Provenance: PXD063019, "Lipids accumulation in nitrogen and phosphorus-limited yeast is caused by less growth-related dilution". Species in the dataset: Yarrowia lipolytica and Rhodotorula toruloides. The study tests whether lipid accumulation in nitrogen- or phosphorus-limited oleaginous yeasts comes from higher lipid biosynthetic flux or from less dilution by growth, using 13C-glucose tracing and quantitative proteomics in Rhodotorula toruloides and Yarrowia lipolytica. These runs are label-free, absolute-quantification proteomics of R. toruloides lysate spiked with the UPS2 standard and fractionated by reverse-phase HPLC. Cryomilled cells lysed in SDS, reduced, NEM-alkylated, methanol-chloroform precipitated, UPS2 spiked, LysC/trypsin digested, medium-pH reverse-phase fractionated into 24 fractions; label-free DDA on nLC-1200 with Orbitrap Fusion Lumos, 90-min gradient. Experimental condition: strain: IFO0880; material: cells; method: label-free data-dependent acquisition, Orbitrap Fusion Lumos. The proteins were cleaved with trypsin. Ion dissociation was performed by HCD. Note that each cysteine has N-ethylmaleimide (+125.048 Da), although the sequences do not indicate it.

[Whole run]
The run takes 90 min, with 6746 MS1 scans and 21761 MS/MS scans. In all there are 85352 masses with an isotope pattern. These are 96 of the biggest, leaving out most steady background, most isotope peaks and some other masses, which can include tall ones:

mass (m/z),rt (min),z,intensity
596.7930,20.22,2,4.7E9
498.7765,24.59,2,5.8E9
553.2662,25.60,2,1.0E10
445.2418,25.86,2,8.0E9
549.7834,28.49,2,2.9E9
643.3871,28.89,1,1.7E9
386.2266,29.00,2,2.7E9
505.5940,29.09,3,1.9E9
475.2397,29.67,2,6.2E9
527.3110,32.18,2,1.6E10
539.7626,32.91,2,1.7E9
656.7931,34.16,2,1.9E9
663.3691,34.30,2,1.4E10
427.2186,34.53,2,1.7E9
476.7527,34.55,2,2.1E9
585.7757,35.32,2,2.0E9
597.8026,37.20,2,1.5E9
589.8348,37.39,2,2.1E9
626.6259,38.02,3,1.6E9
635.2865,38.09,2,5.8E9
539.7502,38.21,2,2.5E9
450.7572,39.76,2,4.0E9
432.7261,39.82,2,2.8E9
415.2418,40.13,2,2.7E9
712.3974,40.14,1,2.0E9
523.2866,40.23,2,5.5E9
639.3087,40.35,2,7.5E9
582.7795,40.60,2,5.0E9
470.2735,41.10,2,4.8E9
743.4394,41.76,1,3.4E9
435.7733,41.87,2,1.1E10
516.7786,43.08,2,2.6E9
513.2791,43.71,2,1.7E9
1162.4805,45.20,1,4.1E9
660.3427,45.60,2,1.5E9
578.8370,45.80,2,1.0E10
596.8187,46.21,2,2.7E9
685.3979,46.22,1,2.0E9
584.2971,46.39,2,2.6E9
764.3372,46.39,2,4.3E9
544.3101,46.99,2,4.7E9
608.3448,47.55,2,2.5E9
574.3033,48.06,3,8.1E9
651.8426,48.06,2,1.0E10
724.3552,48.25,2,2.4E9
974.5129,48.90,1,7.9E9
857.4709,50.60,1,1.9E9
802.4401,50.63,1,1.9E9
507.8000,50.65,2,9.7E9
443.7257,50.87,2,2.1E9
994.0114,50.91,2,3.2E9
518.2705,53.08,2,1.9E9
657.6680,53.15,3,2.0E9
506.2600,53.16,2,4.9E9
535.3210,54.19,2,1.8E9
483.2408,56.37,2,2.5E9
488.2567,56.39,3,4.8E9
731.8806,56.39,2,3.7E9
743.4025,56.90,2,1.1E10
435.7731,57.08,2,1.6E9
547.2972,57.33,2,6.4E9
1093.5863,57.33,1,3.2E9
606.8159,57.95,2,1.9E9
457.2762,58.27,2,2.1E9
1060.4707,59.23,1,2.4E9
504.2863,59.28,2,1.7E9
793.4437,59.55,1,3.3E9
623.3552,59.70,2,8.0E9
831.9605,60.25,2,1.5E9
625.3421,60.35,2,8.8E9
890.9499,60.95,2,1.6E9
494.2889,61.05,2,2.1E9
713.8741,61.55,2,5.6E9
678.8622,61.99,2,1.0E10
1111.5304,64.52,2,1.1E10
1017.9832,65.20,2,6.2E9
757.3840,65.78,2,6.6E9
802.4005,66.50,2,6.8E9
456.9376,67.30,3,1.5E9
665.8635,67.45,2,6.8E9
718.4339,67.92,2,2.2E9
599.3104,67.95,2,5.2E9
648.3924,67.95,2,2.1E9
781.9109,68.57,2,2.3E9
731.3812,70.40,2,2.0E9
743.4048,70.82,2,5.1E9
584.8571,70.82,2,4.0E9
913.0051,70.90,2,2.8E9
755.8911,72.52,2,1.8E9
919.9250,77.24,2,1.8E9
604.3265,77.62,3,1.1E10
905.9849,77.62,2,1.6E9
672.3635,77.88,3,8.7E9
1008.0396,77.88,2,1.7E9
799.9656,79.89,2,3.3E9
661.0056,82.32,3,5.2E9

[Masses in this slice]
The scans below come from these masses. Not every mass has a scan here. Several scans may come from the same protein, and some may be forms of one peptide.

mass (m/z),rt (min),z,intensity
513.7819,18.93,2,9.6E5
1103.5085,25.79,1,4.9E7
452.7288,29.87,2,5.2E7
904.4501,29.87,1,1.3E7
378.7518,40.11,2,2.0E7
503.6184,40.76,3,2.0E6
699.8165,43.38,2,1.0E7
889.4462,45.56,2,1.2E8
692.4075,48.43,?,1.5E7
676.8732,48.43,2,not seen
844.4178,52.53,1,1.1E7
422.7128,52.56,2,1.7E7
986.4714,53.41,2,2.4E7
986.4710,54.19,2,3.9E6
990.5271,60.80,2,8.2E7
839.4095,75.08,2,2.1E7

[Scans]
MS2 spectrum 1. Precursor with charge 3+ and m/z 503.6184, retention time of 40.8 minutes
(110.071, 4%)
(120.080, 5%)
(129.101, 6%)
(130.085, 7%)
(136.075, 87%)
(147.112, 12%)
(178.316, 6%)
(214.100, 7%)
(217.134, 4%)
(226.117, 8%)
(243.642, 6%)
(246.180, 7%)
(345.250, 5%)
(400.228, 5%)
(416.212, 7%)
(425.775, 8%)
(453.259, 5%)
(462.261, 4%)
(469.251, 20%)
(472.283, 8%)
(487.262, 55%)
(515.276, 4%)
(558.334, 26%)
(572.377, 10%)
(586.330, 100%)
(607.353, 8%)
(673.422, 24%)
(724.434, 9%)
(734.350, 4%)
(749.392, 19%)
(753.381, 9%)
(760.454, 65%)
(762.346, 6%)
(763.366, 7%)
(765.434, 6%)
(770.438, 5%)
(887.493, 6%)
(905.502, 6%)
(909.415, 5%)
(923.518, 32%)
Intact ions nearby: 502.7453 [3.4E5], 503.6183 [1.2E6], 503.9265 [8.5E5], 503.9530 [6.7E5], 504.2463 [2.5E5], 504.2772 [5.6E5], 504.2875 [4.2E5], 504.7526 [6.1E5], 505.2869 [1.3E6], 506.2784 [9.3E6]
Rank 1: RVSGSVYSTNLVVK
Probability: 99%
From: BY PROTMAP: gi|472587548|gb|EMS25044.1| protein of GFA family [Rhodosporidium toruloides NP11] gi|647398596|emb|CDR42637.1| RHTO0S07e02432g1_1 [Rhodosporidium toruloides] (FGENESH: predicted gene_7.46, A0A0K3CH05)
Labelled peaks: 147.112 y1, 246.180 y2, 345.250 y3, 572.377 y5, 673.422 y6, 760.454 y7, 923.518 y8, 462.261 y8(2+), 400.228 b4, 487.262 b5, 586.330 b6, 749.392 b7, 129.101 y1-18, 130.085 y1-17, 905.502 y8-18, 453.259 y8-18(2+), 120.080 b2-17(2+), 469.251 b5-18, 558.334 a6, 416.212 internal STNL, 136.075 imm(Y)

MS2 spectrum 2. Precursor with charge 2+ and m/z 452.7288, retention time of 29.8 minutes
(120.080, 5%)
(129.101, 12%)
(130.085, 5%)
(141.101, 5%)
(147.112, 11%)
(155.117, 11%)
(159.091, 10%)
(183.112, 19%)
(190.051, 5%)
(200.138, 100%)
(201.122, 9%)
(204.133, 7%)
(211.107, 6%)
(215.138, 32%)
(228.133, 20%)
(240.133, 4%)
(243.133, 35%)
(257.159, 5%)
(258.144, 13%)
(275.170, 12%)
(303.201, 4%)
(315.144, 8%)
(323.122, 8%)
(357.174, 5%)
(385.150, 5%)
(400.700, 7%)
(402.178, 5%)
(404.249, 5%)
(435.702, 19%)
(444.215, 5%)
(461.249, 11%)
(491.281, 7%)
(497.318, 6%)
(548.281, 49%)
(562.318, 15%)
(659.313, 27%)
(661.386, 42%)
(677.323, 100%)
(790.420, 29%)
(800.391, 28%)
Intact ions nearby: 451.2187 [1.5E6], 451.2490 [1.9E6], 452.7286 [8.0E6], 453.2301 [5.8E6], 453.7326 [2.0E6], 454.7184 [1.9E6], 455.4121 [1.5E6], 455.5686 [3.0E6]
Rank 1: NLESWQK
Probability: 99%
From: BY PROTMAP: gi|472587548|gb|EMS25044.1| protein of GFA family [Rhodosporidium toruloides NP11] gi|647398596|emb|CDR42637.1| RHTO0S07e02432g1_1 [Rhodosporidium toruloides] (FGENESH: predicted gene_7.46, A0A0K3CH05)
Labelled peaks: 147.112 y1, 275.170 y2, 461.249 y3, 548.281 y4, 677.323 y5, 790.420 y6, 228.133 b2, 357.174 b3, 444.215 b4, 129.101 y1-18, 130.085 y1-17, 257.159 y2-18, 258.144 y2-17, 659.313 y5-18, 211.107 b2-17, 200.138 a2, 215.138 internal LE-28, 243.133 internal LE, 315.144 internal WQ, 402.178 internal SWQ, 159.091 imm(W)

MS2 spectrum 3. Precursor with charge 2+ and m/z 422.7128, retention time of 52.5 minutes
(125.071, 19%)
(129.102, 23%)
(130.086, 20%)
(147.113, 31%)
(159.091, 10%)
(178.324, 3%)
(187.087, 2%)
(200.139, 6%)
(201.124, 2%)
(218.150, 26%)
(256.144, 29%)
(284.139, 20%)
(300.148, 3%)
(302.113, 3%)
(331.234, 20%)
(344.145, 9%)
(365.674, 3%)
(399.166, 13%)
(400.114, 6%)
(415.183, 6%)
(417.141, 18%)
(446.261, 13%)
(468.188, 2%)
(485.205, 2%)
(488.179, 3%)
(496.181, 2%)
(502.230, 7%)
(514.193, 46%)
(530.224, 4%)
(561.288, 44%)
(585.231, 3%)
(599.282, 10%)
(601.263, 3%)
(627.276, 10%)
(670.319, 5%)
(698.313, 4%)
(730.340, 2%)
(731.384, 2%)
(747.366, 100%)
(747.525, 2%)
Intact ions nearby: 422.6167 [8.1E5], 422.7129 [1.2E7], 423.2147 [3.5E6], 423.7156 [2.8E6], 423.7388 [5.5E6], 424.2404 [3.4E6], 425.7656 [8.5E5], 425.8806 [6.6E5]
Rank 1: PWDDIAK
Probability: 99%
From: Pyridoxal phosphate-dependent transferase (AAT19DRAFT_10104, A0A2S9ZZQ5)
Labelled peaks: 147.113 y1, 218.150 y2, 331.234 y3, 446.261 y4, 561.288 y5, 747.366 y6, 284.139 b2, 399.166 b3, 514.193 b4, 627.276 b5, 698.313 b6, 129.102 y1-18, 130.086 y1-17, 200.139 y2-18, 201.124 y2-17, 730.340 y6-17, 365.674 y6-17(2+), 496.181 b4-18, 256.144 a2, 599.282 a5, 670.319 a6, 302.113 internal WD, 344.145 internal DDI, 415.183 internal DDIA, 417.141 internal WDD, 530.224 internal WDDI, 159.091 imm(W)

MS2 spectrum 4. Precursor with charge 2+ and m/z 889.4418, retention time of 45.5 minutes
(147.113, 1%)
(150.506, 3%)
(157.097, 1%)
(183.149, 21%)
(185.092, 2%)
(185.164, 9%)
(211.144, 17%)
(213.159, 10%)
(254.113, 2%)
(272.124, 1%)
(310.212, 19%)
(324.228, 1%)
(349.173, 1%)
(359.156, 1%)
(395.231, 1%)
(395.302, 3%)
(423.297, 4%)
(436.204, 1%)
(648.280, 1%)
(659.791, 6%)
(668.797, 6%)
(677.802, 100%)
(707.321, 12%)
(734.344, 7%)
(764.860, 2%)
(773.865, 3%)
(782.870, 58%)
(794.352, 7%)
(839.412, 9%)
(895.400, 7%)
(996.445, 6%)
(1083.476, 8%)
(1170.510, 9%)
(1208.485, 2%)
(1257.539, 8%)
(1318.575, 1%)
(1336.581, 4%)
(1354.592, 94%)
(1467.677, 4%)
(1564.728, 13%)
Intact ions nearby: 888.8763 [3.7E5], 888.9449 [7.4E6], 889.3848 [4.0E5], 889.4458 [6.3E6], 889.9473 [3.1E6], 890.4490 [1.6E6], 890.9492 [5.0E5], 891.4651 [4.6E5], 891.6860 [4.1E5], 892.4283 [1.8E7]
Rank 1: VLPLPSSSTTSPSSSSDK as its M+1 isotope
Probability: 90%
From: Pyridoxal phosphate-dependent transferase (AAT19DRAFT_10104, A0A2S9ZZQ5)
Labelled peaks: 147.113 y1, 349.173 y3, 436.204 y4, 707.321 y7, 794.352 y8, 895.400 y9, 996.445 y10, 1083.476 y11, 1170.510 y12, 1257.539 y13, 1354.592 y14, 677.802 y14(2+), 1467.677 y15, 734.344 y15(2+), 1564.728 y16, 782.870 y16(2+), 839.412 y17(2+), 213.159 b2, 310.212 b3, 423.297 b4, 1336.581 y14-18, 668.797 y14-18(2+), 773.865 y16-18(2+), 185.164 a2, 395.302 a4, 157.097 internal PS-28, 183.149 internal LP-28, 185.092 internal PS, 211.144 internal LP, 254.113 internal PSS-18, 272.124 internal PSS, 324.228 internal LPL, 359.156 internal PSSS, 395.231 internal PLPS

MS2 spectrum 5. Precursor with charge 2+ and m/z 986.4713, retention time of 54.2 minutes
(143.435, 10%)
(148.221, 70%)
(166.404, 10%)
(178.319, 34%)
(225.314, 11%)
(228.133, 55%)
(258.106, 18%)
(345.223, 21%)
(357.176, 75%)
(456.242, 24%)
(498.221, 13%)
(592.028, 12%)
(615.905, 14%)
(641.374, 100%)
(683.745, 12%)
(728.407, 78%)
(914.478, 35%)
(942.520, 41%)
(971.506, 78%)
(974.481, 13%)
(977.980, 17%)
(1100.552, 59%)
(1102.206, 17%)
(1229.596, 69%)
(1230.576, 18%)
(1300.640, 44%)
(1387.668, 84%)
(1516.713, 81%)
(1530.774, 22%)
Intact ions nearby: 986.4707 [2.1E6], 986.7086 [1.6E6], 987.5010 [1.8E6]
Rank 1: VQEVESAEEGWSPAQGIR
Probability: 99%
From: BY PROTMAP: gi|472585696|gb|EMS23247.1| pH signal transduction protein [Rhodosporidium toruloides NP11] gi|647400617|emb|CDR46256.1| RHTO0S12e02124g1_1 [Rhodosporidium toruloides] (FGENESH: predicted gene_14.190, A0A0K3CMB2)
Labelled peaks: 345.223 y3, 641.374 y6, 728.407 y7, 914.478 y8, 971.506 y9, 1100.552 y10, 1229.596 y11, 1300.640 y12, 1387.668 y13, 1516.713 y14, 228.133 b2, 357.176 b3, 456.242 b4, 258.106 internal QE

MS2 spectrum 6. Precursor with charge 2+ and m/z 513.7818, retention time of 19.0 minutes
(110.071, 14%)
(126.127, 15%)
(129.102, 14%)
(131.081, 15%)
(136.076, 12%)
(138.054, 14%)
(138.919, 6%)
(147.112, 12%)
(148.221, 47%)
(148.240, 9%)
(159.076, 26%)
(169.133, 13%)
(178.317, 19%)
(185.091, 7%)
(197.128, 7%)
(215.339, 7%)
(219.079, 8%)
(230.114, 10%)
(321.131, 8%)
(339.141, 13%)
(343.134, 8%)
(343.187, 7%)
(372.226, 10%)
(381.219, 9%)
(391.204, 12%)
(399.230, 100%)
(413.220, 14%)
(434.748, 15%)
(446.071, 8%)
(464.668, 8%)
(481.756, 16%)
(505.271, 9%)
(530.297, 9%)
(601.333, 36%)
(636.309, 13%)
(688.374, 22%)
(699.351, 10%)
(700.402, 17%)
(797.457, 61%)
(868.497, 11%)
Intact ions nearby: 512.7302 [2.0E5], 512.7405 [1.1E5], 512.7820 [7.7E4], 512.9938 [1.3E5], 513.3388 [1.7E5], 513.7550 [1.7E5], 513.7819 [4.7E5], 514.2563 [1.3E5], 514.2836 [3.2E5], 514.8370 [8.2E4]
Rank 1: SAAPVAASPQK
Probability: 99%
From: Pre-mRNA polyadenylation factor Fip1 domain-containing protein (Rt10032_c02g0952, A0A511KAB3)
Labelled peaks: 147.112 y1, 372.226 y3, 530.297 y5, 601.333 y6, 700.402 y7, 797.457 y8, 399.230 y8(2+), 868.497 y9, 434.748 y9(2+), 159.076 b2, 230.114 b3, 129.102 y1-18, 131.081 a2, 505.271 prec-17(2+), 169.133 internal PV-28, 185.091 internal SP, 197.128 internal PV

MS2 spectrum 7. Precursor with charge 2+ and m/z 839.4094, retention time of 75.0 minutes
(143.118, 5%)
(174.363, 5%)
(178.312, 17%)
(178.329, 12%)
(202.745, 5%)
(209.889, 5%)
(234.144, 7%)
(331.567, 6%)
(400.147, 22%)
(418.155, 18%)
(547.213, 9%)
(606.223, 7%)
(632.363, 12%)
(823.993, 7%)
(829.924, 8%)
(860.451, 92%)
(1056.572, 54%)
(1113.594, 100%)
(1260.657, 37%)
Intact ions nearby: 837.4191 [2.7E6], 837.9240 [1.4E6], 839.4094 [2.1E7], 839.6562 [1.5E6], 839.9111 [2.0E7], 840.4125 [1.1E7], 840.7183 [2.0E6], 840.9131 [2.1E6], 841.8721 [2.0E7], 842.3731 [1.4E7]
Rank 1: DSNTFGPVPMGLVESK
Probability: 90%
From: Mitochondrial inner membrane protease subunit 2 (AAT19DRAFT_16482, A0A2T0A3H1)
Labelled peaks: 234.144 y2, 632.363 y6, 860.451 y8, 1056.572 y10, 1113.594 y11, 1260.657 y12, 418.155 b4, 400.147 b4-18, 547.213 b5-18

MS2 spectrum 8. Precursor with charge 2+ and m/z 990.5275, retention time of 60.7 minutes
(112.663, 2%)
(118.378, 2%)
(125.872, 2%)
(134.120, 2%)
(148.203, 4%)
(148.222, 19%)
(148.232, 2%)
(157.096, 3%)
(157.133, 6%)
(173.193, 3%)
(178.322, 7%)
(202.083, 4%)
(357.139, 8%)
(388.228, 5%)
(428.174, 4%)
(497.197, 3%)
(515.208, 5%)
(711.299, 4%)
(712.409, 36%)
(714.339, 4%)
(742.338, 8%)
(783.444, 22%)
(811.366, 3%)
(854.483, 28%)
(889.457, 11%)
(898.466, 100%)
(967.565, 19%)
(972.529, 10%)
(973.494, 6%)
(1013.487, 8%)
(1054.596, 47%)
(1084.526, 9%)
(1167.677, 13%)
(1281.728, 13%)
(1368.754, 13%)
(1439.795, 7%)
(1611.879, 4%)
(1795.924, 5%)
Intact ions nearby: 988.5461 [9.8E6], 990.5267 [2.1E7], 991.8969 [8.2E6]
Rank 1: AIPSGDASNLSLAAPQVAAAR
Probability: 99%
From: BY PROTMAP: gi|472585696|gb|EMS23247.1| pH signal transduction protein [Rhodosporidium toruloides NP11] gi|647400617|emb|CDR46256.1| RHTO0S12e02124g1_1 [Rhodosporidium toruloides] (FGENESH: predicted gene_14.190, A0A0K3CMB2)
Labelled peaks: 388.228 y4, 712.409 y7, 783.444 y8, 854.483 y9, 967.565 y10, 1054.596 y11, 1167.677 y12, 1281.728 y13, 1368.754 y14, 1439.795 y15, 1795.924 y19, 898.466 y19(2+), 1013.487 b11, 889.457 y19-18(2+), 157.133 a2, 202.083 internal SN, 357.139 internal PSGD, 428.174 internal PSGDA, 515.208 internal PSGDAS

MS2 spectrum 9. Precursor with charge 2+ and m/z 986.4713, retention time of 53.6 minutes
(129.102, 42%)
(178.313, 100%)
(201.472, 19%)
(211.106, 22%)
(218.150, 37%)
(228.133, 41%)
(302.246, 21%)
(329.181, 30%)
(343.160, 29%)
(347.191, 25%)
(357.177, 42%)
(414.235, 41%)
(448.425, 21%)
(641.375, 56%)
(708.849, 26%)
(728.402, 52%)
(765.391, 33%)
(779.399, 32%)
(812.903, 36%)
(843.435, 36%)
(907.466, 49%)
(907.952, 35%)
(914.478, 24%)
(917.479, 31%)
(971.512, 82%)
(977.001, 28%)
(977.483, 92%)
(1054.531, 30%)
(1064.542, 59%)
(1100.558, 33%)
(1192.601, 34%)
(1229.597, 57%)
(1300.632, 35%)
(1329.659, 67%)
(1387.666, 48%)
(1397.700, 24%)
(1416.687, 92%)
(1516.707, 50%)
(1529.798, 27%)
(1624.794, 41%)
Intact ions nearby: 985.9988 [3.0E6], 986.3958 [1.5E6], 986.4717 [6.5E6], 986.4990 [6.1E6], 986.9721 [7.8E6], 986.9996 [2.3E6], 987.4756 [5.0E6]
The same precursor as scan 5. Shared peaks include scan 5's y7, y8, y9, y10, y11, y12, y13 and y14.
Rank 1: VQEVESAEEGWSPAQGIR
Probability: 99%
From: BY PROTMAP: gi|472585696|gb|EMS23247.1| pH signal transduction protein [Rhodosporidium toruloides NP11] gi|647400617|emb|CDR46256.1| RHTO0S12e02124g1_1 [Rhodosporidium toruloides] (FGENESH: predicted gene_14.190, A0A0K3CMB2)
Labelled peaks: 641.375 y6, 728.402 y7, 914.478 y8, 971.512 y9, 1100.558 y10, 1229.597 y11, 1300.632 y12, 1387.666 y13, 1516.707 y14, 228.133 b2, 357.177 b3, 211.106 b2-17, 329.181 a3, 977.483 prec-18(2+)
Likely interfering peptide: GVEGVLSHQFTQNNLEAK (2+, m/z 986.00): 218.150 y2, 343.160 b4, 347.191 y3, 907.466 b9, 1054.531 b10, 1064.542 y9, 1192.601 y10, 1329.659 y11, 1416.687 y12

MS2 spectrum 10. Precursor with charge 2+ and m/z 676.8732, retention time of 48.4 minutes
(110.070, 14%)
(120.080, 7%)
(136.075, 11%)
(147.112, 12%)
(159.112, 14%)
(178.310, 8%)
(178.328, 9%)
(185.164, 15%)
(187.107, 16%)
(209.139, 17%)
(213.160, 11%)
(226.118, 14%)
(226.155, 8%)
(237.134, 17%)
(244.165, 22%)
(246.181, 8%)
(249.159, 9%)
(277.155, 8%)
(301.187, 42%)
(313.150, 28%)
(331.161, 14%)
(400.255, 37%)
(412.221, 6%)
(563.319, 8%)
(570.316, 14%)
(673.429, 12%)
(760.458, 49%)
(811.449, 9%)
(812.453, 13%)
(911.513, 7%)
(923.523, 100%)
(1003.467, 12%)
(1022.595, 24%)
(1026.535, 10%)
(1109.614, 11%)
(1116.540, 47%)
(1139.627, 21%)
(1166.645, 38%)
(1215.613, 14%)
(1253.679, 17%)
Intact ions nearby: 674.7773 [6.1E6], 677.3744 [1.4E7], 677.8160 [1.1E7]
Against scan 1, the neutral mass is about 156.10 Da lighter. The peaks in common include scan 1's y1, y2, y6, y7 and y8. Moved by the same mass: scan 1's b5 to 331.161 (b4 here).
Rank 1: VSGSVYSTNLVVK
Probability: 99%
From: BY PROTMAP: gi|472587548|gb|EMS25044.1| protein of GFA family [Rhodosporidium toruloides NP11] gi|647398596|emb|CDR42637.1| RHTO0S07e02432g1_1 [Rhodosporidium toruloides] (FGENESH: predicted gene_7.46, A0A0K3CH05)
Labelled peaks: 147.112 y1, 246.181 y2, 673.429 y6, 760.458 y7, 923.523 y8, 1022.595 y9, 1109.614 y10, 1166.645 y11, 1253.679 y12, 187.107 b2, 331.161 b4, 226.118 b3-18, 313.150 b4-18, 412.221 b5-18, 159.112 a2, 185.164 internal LV-28, 213.160 internal LV, 136.075 imm(Y)

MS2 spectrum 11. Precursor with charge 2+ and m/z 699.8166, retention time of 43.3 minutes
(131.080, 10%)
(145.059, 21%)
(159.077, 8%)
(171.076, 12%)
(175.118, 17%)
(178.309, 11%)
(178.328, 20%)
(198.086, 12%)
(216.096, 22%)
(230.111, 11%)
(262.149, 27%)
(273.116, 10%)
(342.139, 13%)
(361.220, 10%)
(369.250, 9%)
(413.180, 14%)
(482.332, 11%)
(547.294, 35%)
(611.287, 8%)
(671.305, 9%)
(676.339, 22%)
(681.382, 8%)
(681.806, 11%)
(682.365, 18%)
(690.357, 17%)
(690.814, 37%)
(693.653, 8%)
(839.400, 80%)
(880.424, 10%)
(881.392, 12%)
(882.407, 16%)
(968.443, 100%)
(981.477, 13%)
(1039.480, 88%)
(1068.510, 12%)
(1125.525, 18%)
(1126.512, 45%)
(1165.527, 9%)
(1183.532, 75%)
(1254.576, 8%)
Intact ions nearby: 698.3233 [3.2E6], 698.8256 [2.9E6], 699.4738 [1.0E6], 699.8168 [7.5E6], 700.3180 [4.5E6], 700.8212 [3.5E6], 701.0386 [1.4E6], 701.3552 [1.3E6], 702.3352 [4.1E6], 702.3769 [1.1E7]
Rank 1: SGAGSAEYEWVSR
Probability: 99%
From: BY PROTMAP: gi|472581542|gb|EMS19276.1| DDHD domain containing protein [Rhodosporidium toruloides NP11] gi|647397005|emb|CDR39772.1| RHTO0S04e09120g1_1 [Rhodosporidium toruloides] (FGENESH: predicted gene_1.368, A0A0K3C754)
Labelled peaks: 175.118 y1, 262.149 y2, 361.220 y3, 547.294 y4, 676.339 y5, 839.400 y6, 968.443 y7, 1039.480 y8, 1126.512 y9, 1183.532 y10, 1254.576 y11, 145.059 b2, 216.096 b3, 273.116 b4, 1165.527 y10-18, 198.086 b3-18, 342.139 b5-18, 413.180 b6-18, 690.814 prec-18(2+), 131.080 internal SA-28, 159.077 internal SA

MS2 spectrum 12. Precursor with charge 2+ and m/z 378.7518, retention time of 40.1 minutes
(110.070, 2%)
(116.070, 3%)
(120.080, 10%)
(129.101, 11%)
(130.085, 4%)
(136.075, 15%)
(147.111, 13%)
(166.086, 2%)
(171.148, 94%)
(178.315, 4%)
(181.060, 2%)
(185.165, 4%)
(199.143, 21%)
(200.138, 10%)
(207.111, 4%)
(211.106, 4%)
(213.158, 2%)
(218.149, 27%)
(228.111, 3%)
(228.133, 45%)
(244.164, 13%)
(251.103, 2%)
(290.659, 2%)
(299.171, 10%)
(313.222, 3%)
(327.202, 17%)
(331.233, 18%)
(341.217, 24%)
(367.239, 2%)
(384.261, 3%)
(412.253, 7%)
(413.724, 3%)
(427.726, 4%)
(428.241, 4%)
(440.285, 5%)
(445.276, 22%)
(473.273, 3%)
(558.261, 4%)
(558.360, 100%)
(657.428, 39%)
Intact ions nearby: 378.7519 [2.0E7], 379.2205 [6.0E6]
Rank 1: VVINIAK
Probability: 98%
From: BY PROTMAP: gi|647400261|emb|CDR45567.1| RHTO0S11e02058g1_1 [Rhodosporidium toruloides] (FGENESH: predicted gene_3.73, A0A0K3CEY4)
Labelled peaks: 147.111 y1, 218.149 y2, 331.233 y3, 445.276 y4, 558.360 y5, 657.428 y6, 199.143 b2, 129.101 y1-18, 130.085 y1-17, 200.138 y2-18, 313.222 y3-18, 171.148 a2, 185.165 internal VI-28, 213.158 internal VI, 228.133 internal IN, 299.171 internal NIA, 327.202 internal VIN, 341.217 internal INI, 412.253 internal INIA, 440.285 internal VINI

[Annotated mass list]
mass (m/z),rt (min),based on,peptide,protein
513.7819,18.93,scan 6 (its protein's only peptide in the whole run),SAAPVAASPQK,Pre-mRNA polyadenylation factor Fip1 domain-containing protein (A0A511KAB3) (rests on one peptide)
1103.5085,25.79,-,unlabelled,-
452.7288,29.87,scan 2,NLESWQK,BY PROTMAP: gi|472587548|gb|EMS25044.1| protein of GFA family [Rhodosporidium toruloides NP11] gi|647398596|emb|CDR42637.1| RHTO0S07e02432g1_1 [Rhodosporidium toruloides] (A0A0K3CH05)
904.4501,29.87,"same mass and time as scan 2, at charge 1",NLESWQK,BY PROTMAP: gi|472587548|gb|EMS25044.1| protein of GFA family [Rhodosporidium toruloides NP11] gi|647398596|emb|CDR42637.1| RHTO0S07e02432g1_1 [Rhodosporidium toruloides] (A0A0K3CH05)
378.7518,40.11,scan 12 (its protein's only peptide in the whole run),VVINIAK,BY PROTMAP: gi|647400261|emb|CDR45567.1| RHTO0S11e02058g1_1 [Rhodosporidium toruloides] (A0A0K3CEY4) (rests on one peptide)
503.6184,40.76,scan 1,RVSGSVYSTNLVVK,BY PROTMAP: gi|472587548|gb|EMS25044.1| protein of GFA family [Rhodosporidium toruloides NP11] gi|647398596|emb|CDR42637.1| RHTO0S07e02432g1_1 [Rhodosporidium toruloides] (A0A0K3CH05)
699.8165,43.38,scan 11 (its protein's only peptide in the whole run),SGAGSAEYEWVSR,BY PROTMAP: gi|472581542|gb|EMS19276.1| DDHD domain containing protein [Rhodosporidium toruloides NP11] gi|647397005|emb|CDR39772.1| RHTO0S04e09120g1_1 [Rhodosporidium toruloides] (A0A0K3C754) (rests on one peptide)
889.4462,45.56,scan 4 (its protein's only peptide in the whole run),VLPLPSSSTTSPSSSSDK as its M+1 isotope,Pyridoxal phosphate-dependent transferase (A0A2S9ZZQ5) (rests on one peptide)
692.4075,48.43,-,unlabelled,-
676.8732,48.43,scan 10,VSGSVYSTNLVVK,BY PROTMAP: gi|472587548|gb|EMS25044.1| protein of GFA family [Rhodosporidium toruloides NP11] gi|647398596|emb|CDR42637.1| RHTO0S07e02432g1_1 [Rhodosporidium toruloides] (A0A0K3CH05)
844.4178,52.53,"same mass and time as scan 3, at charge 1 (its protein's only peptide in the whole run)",PWDDIAK,Pyridoxal phosphate-dependent transferase (A0A2S9ZZQ5) (rests on one peptide)
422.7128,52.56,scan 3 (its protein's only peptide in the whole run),PWDDIAK,Pyridoxal phosphate-dependent transferase (A0A2S9ZZQ5) (rests on one peptide)
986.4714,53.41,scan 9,VQEVESAEEGWSPAQGIR,BY PROTMAP: gi|472585696|gb|EMS23247.1| pH signal transduction protein [Rhodosporidium toruloides NP11] gi|647400617|emb|CDR46256.1| RHTO0S12e02124g1_1 [Rhodosporidium toruloides] (A0A0K3CMB2)
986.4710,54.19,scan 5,VQEVESAEEGWSPAQGIR,BY PROTMAP: gi|472585696|gb|EMS23247.1| pH signal transduction protein [Rhodosporidium toruloides NP11] gi|647400617|emb|CDR46256.1| RHTO0S12e02124g1_1 [Rhodosporidium toruloides] (A0A0K3CMB2)
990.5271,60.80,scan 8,AIPSGDASNLSLAAPQVAAAR,BY PROTMAP: gi|472585696|gb|EMS23247.1| pH signal transduction protein [Rhodosporidium toruloides NP11] gi|647400617|emb|CDR46256.1| RHTO0S12e02124g1_1 [Rhodosporidium toruloides] (A0A0K3CMB2)
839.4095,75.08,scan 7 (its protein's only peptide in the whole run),DSNTFGPVPMGLVESK,Mitochondrial inner membrane protease subunit 2 (A0A2T0A3H1) (rests on one peptide)

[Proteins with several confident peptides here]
- Scans 1, 2 and 10: 3 peptides of BY PROTMAP: gi|472587548|gb|EMS25044.1| protein of GFA family [Rhodosporidium toruloides NP11] gi|647398596|emb|CDR42637.1| RHTO0S07e02432g1_1 [Rhodosporidium toruloides] (FGENESH: predicted gene_7.46, A0A0K3CH05). These scans cover residues 34-47 and 120-126 of its 138 residues.
- Scans 3 and 4: 2 peptides of Pyridoxal phosphate-dependent transferase (AAT19DRAFT_10104, A0A2S9ZZQ5). These scans cover residues 52-58 and 470-487 of its 565 residues.
- Scans 5, 8 and 9: 2 peptides of BY PROTMAP: gi|472585696|gb|EMS23247.1| pH signal transduction protein [Rhodosporidium toruloides NP11] gi|647400617|emb|CDR46256.1| RHTO0S12e02124g1_1 [Rhodosporidium toruloides] (FGENESH: predicted gene_14.190, A0A0K3CMB2). These scans cover residues 578-598 and 838-855 of its 857 residues.